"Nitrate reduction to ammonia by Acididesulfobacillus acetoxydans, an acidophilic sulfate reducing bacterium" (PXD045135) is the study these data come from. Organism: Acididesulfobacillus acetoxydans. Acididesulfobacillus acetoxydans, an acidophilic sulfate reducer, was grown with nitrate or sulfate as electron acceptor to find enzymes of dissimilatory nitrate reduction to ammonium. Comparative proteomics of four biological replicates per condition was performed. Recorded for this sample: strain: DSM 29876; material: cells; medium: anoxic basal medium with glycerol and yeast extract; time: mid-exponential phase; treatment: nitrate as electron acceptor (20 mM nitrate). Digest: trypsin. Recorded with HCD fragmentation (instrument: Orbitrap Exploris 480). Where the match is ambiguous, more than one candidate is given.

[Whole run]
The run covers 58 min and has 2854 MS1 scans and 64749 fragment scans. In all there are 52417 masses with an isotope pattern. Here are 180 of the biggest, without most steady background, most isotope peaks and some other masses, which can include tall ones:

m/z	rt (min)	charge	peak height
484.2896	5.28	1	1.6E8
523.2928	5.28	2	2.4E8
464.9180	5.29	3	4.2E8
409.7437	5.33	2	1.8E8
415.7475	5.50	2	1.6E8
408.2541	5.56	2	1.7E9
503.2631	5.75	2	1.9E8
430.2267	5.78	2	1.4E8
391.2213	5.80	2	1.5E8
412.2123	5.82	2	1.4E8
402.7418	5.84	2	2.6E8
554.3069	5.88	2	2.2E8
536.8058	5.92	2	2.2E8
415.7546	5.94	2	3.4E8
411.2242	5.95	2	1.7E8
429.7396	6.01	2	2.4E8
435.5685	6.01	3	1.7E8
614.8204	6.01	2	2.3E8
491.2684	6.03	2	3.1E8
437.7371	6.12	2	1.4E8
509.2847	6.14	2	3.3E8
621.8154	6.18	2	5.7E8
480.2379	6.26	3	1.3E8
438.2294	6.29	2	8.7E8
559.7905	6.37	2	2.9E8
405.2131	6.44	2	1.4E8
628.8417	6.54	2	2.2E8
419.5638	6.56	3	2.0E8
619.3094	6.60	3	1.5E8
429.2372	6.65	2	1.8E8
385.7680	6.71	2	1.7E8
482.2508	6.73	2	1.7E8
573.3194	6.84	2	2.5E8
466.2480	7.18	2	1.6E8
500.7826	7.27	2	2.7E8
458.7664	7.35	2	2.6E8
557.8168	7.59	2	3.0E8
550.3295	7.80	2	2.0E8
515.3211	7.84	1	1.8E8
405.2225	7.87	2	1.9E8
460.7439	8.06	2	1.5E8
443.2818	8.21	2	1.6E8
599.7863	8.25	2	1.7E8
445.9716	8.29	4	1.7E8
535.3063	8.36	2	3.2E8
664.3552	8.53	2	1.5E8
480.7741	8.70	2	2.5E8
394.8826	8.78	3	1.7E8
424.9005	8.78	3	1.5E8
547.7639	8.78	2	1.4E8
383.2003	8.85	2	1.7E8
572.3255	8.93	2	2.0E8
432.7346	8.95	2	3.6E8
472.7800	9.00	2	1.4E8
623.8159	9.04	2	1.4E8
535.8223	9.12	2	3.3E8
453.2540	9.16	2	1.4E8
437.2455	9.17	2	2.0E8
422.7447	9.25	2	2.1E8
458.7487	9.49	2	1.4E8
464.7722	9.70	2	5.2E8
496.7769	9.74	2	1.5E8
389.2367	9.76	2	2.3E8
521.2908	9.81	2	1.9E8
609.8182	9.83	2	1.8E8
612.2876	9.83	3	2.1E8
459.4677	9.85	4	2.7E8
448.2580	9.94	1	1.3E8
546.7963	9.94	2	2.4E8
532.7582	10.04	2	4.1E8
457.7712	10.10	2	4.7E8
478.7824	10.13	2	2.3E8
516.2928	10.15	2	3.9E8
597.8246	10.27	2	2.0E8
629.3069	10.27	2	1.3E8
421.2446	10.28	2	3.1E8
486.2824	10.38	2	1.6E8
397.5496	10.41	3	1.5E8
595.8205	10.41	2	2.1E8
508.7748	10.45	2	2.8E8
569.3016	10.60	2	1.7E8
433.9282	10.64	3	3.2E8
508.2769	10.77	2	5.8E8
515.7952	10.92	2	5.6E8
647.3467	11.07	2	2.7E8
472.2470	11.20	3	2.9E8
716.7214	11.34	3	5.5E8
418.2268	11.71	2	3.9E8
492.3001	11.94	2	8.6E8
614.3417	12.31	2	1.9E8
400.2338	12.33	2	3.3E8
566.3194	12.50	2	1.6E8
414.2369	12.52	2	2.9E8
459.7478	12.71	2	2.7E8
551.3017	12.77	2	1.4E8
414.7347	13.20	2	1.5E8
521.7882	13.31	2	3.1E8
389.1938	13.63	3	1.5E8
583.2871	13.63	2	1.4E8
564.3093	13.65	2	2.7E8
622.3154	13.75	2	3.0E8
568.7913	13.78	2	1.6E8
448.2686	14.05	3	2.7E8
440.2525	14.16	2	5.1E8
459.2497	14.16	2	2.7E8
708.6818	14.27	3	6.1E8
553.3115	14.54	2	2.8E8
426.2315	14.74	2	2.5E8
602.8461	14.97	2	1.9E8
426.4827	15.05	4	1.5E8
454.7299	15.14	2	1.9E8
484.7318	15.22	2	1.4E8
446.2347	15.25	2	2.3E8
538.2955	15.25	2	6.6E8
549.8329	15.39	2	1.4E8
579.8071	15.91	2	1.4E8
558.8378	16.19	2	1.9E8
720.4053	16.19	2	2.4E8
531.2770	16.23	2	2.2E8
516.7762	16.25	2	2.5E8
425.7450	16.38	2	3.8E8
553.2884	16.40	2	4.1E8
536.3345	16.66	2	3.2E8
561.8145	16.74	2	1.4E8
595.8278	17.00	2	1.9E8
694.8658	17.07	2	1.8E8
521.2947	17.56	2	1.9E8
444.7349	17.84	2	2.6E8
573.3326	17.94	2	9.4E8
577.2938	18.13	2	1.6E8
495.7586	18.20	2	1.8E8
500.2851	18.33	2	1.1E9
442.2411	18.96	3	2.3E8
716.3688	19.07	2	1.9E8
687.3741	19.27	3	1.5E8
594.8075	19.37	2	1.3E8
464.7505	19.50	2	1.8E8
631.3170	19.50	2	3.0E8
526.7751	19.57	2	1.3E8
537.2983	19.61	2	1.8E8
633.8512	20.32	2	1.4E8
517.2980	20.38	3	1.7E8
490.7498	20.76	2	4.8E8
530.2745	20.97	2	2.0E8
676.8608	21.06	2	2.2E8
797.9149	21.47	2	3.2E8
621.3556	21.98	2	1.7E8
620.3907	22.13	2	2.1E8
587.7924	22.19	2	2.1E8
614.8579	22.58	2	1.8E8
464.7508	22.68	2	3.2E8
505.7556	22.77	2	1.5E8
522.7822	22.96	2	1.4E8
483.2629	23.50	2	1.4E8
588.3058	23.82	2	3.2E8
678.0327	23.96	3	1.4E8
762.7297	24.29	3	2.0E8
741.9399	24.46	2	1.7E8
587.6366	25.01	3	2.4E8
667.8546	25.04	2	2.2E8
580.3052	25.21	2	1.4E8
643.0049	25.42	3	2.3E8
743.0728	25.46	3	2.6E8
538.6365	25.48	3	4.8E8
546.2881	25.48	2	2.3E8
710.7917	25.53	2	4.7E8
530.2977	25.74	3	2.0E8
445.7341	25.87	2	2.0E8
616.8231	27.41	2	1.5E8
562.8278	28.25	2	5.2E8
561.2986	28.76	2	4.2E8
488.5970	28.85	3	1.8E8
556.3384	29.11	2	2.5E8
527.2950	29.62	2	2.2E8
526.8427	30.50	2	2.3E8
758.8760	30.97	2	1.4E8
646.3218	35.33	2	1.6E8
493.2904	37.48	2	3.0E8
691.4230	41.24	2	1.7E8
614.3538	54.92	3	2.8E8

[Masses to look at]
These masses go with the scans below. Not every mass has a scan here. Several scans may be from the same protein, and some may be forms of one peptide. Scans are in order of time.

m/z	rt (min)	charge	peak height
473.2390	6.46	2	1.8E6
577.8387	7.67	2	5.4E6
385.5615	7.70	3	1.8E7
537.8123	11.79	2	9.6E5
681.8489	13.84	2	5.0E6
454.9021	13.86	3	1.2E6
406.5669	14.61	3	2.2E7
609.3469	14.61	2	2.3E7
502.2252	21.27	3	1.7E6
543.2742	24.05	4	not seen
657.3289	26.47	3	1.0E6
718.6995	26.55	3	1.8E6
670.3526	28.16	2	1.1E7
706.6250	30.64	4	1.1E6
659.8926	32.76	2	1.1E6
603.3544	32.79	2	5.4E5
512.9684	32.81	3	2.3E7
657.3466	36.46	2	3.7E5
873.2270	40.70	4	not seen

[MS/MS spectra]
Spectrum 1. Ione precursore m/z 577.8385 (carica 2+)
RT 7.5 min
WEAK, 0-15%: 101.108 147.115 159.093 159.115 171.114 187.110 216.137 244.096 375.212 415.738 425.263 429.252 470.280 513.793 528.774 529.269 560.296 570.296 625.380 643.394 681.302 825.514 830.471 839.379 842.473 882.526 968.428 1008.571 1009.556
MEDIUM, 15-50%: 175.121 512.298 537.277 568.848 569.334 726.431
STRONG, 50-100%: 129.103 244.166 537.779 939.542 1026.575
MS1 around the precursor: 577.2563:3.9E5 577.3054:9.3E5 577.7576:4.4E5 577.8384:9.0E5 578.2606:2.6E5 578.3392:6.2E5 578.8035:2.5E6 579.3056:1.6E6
Peak labels: 101.108 -> a1; 175.121 -> y1; 216.137 -> b2; 425.263 -> y3; 429.252 -> b5; 470.280 -> y9 2+; 512.298 -> y4; 513.793 -> y10 2+; 569.334 -> precursor-NH3 2+; 625.380 -> y5; 643.394 -> b7; 726.431 -> y6; 825.514 -> y7; 882.526 -> y8; 939.542 -> y9; 1008.571 -> y10-H2O; 1009.556 -> y10-NH3; 1026.575 -> y10
Plausible peptides:
  KSGGVTISHLR (confident)
Protein: Pyruvate:ferredoxin oxidoreductase (DEACI_1060, A0A8S0XVN2)

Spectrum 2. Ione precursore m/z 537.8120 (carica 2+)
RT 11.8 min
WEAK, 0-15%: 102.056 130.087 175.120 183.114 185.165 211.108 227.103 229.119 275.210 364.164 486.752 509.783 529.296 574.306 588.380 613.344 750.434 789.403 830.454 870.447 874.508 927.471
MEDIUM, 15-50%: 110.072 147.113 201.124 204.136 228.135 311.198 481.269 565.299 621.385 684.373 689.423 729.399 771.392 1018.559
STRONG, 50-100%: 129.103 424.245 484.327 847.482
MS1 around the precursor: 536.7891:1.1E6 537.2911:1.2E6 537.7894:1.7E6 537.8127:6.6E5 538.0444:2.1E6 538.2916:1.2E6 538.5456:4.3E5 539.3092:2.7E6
Peak labels: 102.056 -> E immonium; 110.072 -> H immonium; 175.120 -> y1; 211.108 -> b2-NH3; 227.103 -> internal PE; 228.135 -> b2; 311.198 -> y5 2+; 364.164 -> internal PEH; 424.245 -> y7 2+; 481.269 -> y8 2+; 484.327 -> y4; 529.296 -> precursor-NH3 2+; 621.385 -> y5; 750.434 -> y6; 830.454 -> y7-NH3; 847.482 -> y7
Plausible peptides:
  LNPEHPVLR (confident)
Protein: Pyruvate:ferredoxin oxidoreductase (DEACI_1060, A0A8S0XVN2)

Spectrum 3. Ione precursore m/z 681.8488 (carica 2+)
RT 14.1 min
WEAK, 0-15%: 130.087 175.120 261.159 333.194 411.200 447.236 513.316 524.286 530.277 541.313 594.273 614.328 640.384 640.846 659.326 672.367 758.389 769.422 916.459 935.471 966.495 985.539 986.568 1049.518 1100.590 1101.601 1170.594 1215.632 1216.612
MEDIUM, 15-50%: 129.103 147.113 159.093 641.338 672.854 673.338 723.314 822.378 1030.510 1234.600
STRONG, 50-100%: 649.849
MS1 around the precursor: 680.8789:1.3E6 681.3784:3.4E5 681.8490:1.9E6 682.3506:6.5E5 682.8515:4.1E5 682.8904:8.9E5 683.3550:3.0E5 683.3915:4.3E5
Peak labels: 129.103 -> y1-H2O; 130.087 -> y1-NH3; 147.113 -> y1; 159.093 -> W immonium; 333.194 -> y2; 411.200 -> b4-NH3; 447.236 -> y3; 513.316 -> a5; 524.286 -> b5-NH3; 530.277 -> y4-CH4SO; 541.313 -> b5; 594.273 -> y4; 640.384 -> b6; 649.849 -> precursor-CH4SO 2+; 672.854 -> precursor-H2O 2+; 673.338 -> precursor-NH3 2+; 723.314 -> y5; 758.389 -> y6-CH4SO; 769.422 -> b7; 822.378 -> y6; 916.459 -> b8; 935.471 -> y7; 1030.510 -> b9; 1049.518 -> y8; 1170.594 -> y10-CH4SO; 1234.600 -> y10
Plausible peptides:
  KGQNIVEM[+15.9949]NWK (confident)
Protein: Pyruvate:ferredoxin oxidoreductase (DEACI_1060, A0A8S0XVN2)

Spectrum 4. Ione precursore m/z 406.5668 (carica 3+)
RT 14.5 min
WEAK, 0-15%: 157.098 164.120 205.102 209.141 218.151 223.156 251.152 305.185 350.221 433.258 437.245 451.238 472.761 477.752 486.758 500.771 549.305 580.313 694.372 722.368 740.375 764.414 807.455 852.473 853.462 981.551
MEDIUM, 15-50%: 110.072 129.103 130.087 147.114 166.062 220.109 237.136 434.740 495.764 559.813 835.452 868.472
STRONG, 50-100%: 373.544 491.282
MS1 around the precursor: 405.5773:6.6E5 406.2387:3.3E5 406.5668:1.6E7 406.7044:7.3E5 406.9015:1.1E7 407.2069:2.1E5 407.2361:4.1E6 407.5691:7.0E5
Peak labels: 110.072 -> H immonium; 129.103 -> y1-H2O; 130.087 -> y1-NH3; 147.114 -> y1; 209.141 -> a2; 218.151 -> y2; 223.156 -> internal HL-CO; 237.136 -> b2; 251.152 -> internal HL; 305.185 -> y3; 350.221 -> b3; 373.544 -> y9 3+; 433.258 -> internal LYR; 434.740 -> y7 2+; 491.282 -> y8 2+; 500.771 -> b8 2+; 549.305 -> y5; 559.813 -> y9 2+; 868.472 -> y7; 981.551 -> y8
Plausible peptides:
  VHLYRPFSAK (confident)
Protein: Pyruvate:ferredoxin oxidoreductase (DEACI_1060, A0A8S0XVN2)

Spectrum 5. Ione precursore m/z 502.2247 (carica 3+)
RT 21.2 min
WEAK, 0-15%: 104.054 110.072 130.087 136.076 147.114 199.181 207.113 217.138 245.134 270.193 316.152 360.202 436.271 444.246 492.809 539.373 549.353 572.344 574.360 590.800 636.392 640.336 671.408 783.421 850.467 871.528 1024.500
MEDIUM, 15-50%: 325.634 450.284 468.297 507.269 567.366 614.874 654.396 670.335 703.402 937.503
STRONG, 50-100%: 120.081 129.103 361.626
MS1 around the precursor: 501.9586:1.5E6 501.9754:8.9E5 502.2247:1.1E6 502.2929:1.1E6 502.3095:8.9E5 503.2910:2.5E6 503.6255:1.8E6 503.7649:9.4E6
Peak labels: 120.081 -> F immonium; 136.076 -> Y immonium; 360.202 -> y3; 507.269 -> y4; 670.335 -> y5; 783.421 -> y6
Plausible peptides:
  GTAQNPDIYFQGR with a potassium ion in place of a proton (+37.956 Da) (unlocalised) (possible)
Protein: Pyruvate:ferredoxin oxidoreductase (DEACI_1060, A0A8S0XVN2), if the peptide is right

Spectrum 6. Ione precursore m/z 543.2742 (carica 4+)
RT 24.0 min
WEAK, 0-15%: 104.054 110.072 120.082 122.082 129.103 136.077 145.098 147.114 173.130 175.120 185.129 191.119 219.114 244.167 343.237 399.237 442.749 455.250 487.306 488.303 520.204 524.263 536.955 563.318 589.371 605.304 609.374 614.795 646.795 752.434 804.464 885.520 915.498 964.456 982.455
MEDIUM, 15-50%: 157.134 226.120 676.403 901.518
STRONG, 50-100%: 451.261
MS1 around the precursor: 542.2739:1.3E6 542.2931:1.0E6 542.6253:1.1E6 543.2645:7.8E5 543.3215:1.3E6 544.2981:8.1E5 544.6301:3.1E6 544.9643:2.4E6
Peak labels: 104.054 -> M immonium; 110.072 -> H immonium; 120.082 -> F immonium; 157.134 -> a2; 175.120 -> y1; 185.129 -> b2; 605.304 -> y16 3+; 646.795 -> y11 2+
Plausible peptides:
  ALATHALSIFGDHQDVM[+15.9949]ATR (possible)
  NSGEGAGEGPAQGVGPKELWTK picked at isotope +1 (unlikely)
Another sequence also explains some of the peaks.
Protein: Pyruvate:ferredoxin oxidoreductase (DEACI_1060, A0A8S0XVN2), if the peptide is right

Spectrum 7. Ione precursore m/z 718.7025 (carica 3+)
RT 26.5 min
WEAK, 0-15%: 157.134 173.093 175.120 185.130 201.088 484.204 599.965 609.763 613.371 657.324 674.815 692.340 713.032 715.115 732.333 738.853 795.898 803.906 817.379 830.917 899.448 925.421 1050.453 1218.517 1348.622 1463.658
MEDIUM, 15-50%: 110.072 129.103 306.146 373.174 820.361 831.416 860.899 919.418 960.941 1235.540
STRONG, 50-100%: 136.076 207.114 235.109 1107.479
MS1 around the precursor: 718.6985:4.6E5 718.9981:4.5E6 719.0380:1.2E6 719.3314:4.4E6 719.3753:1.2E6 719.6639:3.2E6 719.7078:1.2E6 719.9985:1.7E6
Peak labels: 110.072 -> H immonium; 157.134 -> a2; 175.120 -> y1; 185.130 -> b2; 657.324 -> y18 3+; 692.340 -> y6; 713.032 -> precursor-NH3 3+; 738.853 -> y13 2+; 830.917 -> y15 2+; 831.416 -> y15 2+ iso1; 899.448 -> y16 2+
Plausible peptides:
  ALATHALSIFGDHQDVMATR (probable)
Protein: Pyruvate:ferredoxin oxidoreductase (DEACI_1060, A0A8S0XVN2)

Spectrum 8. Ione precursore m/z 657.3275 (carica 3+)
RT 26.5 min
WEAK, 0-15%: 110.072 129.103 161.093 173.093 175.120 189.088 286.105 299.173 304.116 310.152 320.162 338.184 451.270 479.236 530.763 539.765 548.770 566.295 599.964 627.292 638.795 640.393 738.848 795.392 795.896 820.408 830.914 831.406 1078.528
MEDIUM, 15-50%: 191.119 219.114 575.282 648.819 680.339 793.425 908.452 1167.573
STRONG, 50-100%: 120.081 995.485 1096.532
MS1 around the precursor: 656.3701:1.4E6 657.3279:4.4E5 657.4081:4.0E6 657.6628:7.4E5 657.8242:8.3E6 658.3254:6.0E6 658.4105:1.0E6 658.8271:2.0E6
Compared with scan 7, this peptide measures about 184.12 Da lighter. The peaks in common include scan 7's y1, y13 2+ and y15 2+.
Peak labels: 110.072 -> H immonium; 120.081 -> F immonium; 173.093 -> b2; 175.120 -> y1; 310.152 -> b3; 479.236 -> y8 2+; 599.964 -> y16 3+; 638.795 -> y11 2+; 738.848 -> y13 2+; 795.392 -> y14 2+; 795.896 -> y14 2+ iso1; 820.408 -> y7; 830.914 -> y15 2+
Plausible peptides:
  ATHALSIFGDHQDVMATR (probable)
Protein: Pyruvate:ferredoxin oxidoreductase (DEACI_1060, A0A8S0XVN2)

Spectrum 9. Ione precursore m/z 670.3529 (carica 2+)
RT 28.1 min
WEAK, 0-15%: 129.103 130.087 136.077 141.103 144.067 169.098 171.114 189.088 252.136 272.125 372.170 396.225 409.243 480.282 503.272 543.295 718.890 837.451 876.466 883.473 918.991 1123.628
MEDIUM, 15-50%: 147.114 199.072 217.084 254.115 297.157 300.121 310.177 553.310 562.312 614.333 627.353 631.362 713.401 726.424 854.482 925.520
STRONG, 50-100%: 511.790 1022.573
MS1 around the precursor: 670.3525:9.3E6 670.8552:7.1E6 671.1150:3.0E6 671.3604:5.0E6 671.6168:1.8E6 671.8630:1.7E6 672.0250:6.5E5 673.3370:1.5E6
Peak labels: 129.103 -> y1-H2O; 130.087 -> y1-NH3; 136.077 -> Y immonium; 141.103 -> internal PA-CO; 147.114 -> y1; 169.098 -> internal PA; 171.114 -> internal AV; 189.088 -> a2; 199.072 -> b2-H2O; 217.084 -> b2; 297.157 -> internal PAQ; 300.121 -> b3-H2O; 310.177 -> y2; 396.225 -> internal PAQV; 409.243 -> y3; 480.282 -> y4; 503.272 -> y9-NH3 2+; 511.790 -> y9 2+; 543.295 -> internal PAQVF; 553.310 -> y10-H2O 2+; 562.312 -> y10 2+; 614.333 -> internal PAQVFA; 627.353 -> y5; 726.424 -> y6; 837.451 -> y7-NH3; 854.482 -> y7; 925.520 -> y8; 1022.573 -> y9; 1123.628 -> y10
Plausible peptides:
  DTTPAQVFAVYK (confident)
Protein: Pyruvate:ferredoxin oxidoreductase (DEACI_1060, A0A8S0XVN2)

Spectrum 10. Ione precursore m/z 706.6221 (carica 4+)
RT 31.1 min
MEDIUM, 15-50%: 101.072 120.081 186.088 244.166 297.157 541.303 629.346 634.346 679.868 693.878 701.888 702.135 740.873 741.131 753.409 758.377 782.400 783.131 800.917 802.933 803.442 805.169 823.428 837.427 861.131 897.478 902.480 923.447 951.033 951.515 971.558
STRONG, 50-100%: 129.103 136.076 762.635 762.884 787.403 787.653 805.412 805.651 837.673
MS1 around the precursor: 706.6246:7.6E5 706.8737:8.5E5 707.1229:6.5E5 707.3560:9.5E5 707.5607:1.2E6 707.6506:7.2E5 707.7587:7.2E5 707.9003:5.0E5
Peak labels: 101.072 -> Q immonium; 120.081 -> F immonium; 129.103 -> y1-H2O; 136.076 -> Y immonium; 244.166 -> y2; 297.157 -> internal PAQ; 541.303 -> y5; 634.346 -> y17 3+; 679.868 -> y12 2+; 753.409 -> y13 2+; 802.933 -> y14 2+; 897.478 -> y8; 902.480 -> y16 2+; 923.447 -> b9
Plausible peptides:
  YGLGSKDTTPAQVFAVYKNLEAPEPK (probable)
Protein: Pyruvate:ferredoxin oxidoreductase (DEACI_1060, A0A8S0XVN2)

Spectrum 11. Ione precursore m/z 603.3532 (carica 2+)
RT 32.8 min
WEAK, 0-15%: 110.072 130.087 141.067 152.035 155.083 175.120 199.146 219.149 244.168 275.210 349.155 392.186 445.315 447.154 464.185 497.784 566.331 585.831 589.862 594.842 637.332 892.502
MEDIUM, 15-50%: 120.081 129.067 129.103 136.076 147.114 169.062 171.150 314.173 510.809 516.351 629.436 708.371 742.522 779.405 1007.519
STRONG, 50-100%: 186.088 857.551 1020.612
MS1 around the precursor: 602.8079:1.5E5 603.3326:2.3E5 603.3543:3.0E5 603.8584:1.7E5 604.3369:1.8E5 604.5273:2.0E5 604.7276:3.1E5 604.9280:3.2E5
Peak labels: 129.067 -> internal AG; 129.103 -> y1-H2O; 130.087 -> y1-NH3; 136.076 -> Y immonium; 147.114 -> y1; 169.062 -> b2-NH3; 186.088 -> b2; 275.210 -> y2; 349.155 -> b3; 392.186 -> internal YDL; 445.315 -> y4; 447.154 -> b4-NH3; 464.185 -> b4; 510.809 -> y9 2+; 516.351 -> y5; 566.331 -> y10-NH3 2+; 594.842 -> precursor-NH3 2+; 629.436 -> y6; 742.522 -> y7; 857.551 -> y8; 1020.612 -> y9
Plausible peptides:
  GQYDLLAGLKK (confident)
Protein: Pyruvate:ferredoxin oxidoreductase (DEACI_1060, A0A8S0XVN2)

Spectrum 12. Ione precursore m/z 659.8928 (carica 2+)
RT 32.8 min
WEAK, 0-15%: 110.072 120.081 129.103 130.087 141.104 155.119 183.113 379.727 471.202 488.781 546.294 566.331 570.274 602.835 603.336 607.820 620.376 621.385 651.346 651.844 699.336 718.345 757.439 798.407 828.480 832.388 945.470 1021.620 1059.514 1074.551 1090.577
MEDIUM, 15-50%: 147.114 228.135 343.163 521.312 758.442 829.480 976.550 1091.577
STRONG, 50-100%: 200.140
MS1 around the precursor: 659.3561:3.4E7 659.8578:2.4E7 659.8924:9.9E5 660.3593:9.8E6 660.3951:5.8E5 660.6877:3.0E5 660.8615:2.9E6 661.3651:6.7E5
Peak labels: 129.103 -> y1-H2O; 130.087 -> y1-NH3; 147.114 -> y1; 566.331 -> y10-NH3 2+; 603.336 -> y11 2+
Plausible peptides:
  LGQYDLLAGLKK (possible)
Protein: Pyruvate:ferredoxin oxidoreductase (DEACI_1060, A0A8S0XVN2), if the peptide is right

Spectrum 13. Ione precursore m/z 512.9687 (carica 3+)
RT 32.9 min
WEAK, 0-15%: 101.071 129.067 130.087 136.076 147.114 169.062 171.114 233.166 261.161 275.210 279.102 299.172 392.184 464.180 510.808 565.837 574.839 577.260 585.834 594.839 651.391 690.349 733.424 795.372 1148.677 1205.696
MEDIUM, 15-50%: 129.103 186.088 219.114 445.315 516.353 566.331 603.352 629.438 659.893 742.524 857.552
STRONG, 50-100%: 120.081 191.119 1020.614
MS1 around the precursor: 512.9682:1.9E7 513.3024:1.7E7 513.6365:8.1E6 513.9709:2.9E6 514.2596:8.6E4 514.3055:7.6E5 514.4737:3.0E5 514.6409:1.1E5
Relative to scan 11, the neutral mass is about 331.19 Da heavier. The two peak together, so the shorter may have broken off the longer in the ion source. Recurring here: scan 11's y2, y4, y5, y6, y7, y8, y9 and y9 2+. Moved by the same mass: that scan's b4 to 795.372 (b7 here).
Peak labels: 101.071 -> Q immonium; 120.081 -> F immonium; 129.067 -> internal AG; 129.103 -> y1-H2O; 130.087 -> y1-NH3; 136.076 -> Y immonium; 147.114 -> y1; 171.114 -> internal LG; 186.088 -> internal GQ; 191.119 -> a2; 219.114 -> b2; 233.166 -> internal FL-CO; 261.161 -> internal FL; 275.210 -> y2; 299.172 -> internal LGQ; 392.184 -> internal YDL; 445.315 -> y4; 464.180 -> internal GQYD; 510.808 -> y9 2+; 516.353 -> y5; 565.837 -> y10-H2O 2+; 566.331 -> y10-NH3 2+; 574.839 -> y10 2+; 594.839 -> y11-NH3 2+; 603.352 -> y11 2+; 629.438 -> y6; 659.893 -> y12 2+; 733.424 -> y13 2+; 742.524 -> y7; 795.372 -> b7; 857.552 -> y8; 1020.614 -> y9; 1148.677 -> y10; 1205.696 -> y11
Plausible peptides:
  AFLGQYDLLAGLKK (confident)
Protein: Pyruvate:ferredoxin oxidoreductase (DEACI_1060, A0A8S0XVN2)

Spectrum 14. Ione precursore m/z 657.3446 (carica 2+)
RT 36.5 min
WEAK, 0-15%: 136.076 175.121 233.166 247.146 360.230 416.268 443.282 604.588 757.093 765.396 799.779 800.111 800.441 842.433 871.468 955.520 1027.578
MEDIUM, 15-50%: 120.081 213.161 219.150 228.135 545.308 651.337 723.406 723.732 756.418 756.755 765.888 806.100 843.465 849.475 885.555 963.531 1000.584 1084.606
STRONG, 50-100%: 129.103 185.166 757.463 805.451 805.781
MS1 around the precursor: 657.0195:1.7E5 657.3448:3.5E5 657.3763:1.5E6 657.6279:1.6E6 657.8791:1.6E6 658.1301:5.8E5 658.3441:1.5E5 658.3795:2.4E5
Peak labels: 120.081 -> F immonium; 129.103 -> y1-H2O; 228.135 -> b2; 842.433 -> y7; 955.520 -> y8
Plausible peptides:
  INMIMQAAFFK (probable)
Protein: Pyruvate:ferredoxin oxidoreductase (DEACI_1060, A0A8S0XVN2)
Apparently also in the isolation window: VIFVNKLDRENANLDKVLEQLR (4+, m/z 657.38): 213.161 -> b2; 360.230 -> b3; 545.308 -> y4; 885.555 -> y7; 1000.584 -> y8

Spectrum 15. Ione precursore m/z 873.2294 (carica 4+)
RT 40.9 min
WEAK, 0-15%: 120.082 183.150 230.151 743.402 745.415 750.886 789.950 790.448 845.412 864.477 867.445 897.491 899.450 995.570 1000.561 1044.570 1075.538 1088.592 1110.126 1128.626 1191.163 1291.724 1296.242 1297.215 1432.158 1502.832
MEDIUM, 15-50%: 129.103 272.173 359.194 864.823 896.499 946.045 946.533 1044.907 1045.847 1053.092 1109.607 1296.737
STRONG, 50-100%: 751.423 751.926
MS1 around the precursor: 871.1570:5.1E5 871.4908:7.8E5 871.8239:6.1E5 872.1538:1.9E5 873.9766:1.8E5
Peak labels: 120.082 -> F immonium; 230.151 -> b2; 359.194 -> b3; 750.886 -> b14 2+; 789.950 -> y14 2+; 790.448 -> y14 2+ iso1; 864.477 -> y23 3+; 896.499 -> y16 2+; 899.450 -> b9; 946.045 -> y17 2+; 995.570 -> y18 2+; 1044.570 -> y29 3+; 1044.907 -> y29 3+ iso1; 1053.092 -> y19 2+; 1109.607 -> y20 2+; 1191.163 -> y21 2+; 1296.242 -> y23 2+; 1296.737 -> y23 2+ iso1
Plausible peptides:
  TKEPGSLGEPLYLDVVNVFYGRETKPVIVGGR (probable)
Protein: Pyruvate:ferredoxin oxidoreductase (DEACI_1060, A0A8S0XVN2)

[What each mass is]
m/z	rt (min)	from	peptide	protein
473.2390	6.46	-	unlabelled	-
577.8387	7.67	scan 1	KSGGVTISHLR	Pyruvate:ferredoxin oxidoreductase (A0A8S0XVN2)
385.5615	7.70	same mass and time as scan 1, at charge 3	KSGGVTISHLR	Pyruvate:ferredoxin oxidoreductase (A0A8S0XVN2)
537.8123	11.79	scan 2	LNPEHPVLR	Pyruvate:ferredoxin oxidoreductase (A0A8S0XVN2)
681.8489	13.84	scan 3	KGQNIVEM[+15.9949]NWK	Pyruvate:ferredoxin oxidoreductase (A0A8S0XVN2)
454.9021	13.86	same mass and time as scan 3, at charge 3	KGQNIVEM[+15.9949]NWK	Pyruvate:ferredoxin oxidoreductase (A0A8S0XVN2)
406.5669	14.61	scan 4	VHLYRPFSAK	Pyruvate:ferredoxin oxidoreductase (A0A8S0XVN2)
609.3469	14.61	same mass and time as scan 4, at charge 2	VHLYRPFSAK	Pyruvate:ferredoxin oxidoreductase (A0A8S0XVN2)
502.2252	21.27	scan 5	GTAQNPDIYFQGR and a potassium ion in place of a proton (+37.956 Da), position not fixed by the fragments (only a guess)	Pyruvate:ferredoxin oxidoreductase (A0A8S0XVN2), if the peptide is right
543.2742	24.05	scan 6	ALATHALSIFGDHQDVM[+15.9949]ATR (only a guess)	Pyruvate:ferredoxin oxidoreductase (A0A8S0XVN2), if the peptide is right
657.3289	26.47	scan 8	ATHALSIFGDHQDVMATR	Pyruvate:ferredoxin oxidoreductase (A0A8S0XVN2)
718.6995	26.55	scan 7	ALATHALSIFGDHQDVMATR	Pyruvate:ferredoxin oxidoreductase (A0A8S0XVN2)
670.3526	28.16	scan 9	DTTPAQVFAVYK	Pyruvate:ferredoxin oxidoreductase (A0A8S0XVN2)
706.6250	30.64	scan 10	YGLGSKDTTPAQVFAVYKNLEAPEPK	Pyruvate:ferredoxin oxidoreductase (A0A8S0XVN2)
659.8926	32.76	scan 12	LGQYDLLAGLKK (uncertain)	Pyruvate:ferredoxin oxidoreductase (A0A8S0XVN2), if the peptide is right
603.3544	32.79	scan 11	GQYDLLAGLKK	Pyruvate:ferredoxin oxidoreductase (A0A8S0XVN2)
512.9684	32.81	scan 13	AFLGQYDLLAGLKK	Pyruvate:ferredoxin oxidoreductase (A0A8S0XVN2)
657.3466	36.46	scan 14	INMIMQAAFFK	Pyruvate:ferredoxin oxidoreductase (A0A8S0XVN2)
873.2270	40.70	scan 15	TKEPGSLGEPLYLDVVNVFYGRETKPVIVGGR	Pyruvate:ferredoxin oxidoreductase (A0A8S0XVN2)

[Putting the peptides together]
- Scans 1, 2, 3, 4, 7, 8, 9, 10, 11, 13, 14 and 15: 12 peptides of Pyruvate:ferredoxin oxidoreductase (DEACI_1060, A0A8S0XVN2). These scans cover residues 115-134, 208-216, 302-311, 330-387, 458-468, 492-505, 557-567 and 592-602 of its 1178 residues. Scans 5, 6 and 12 may belong here too.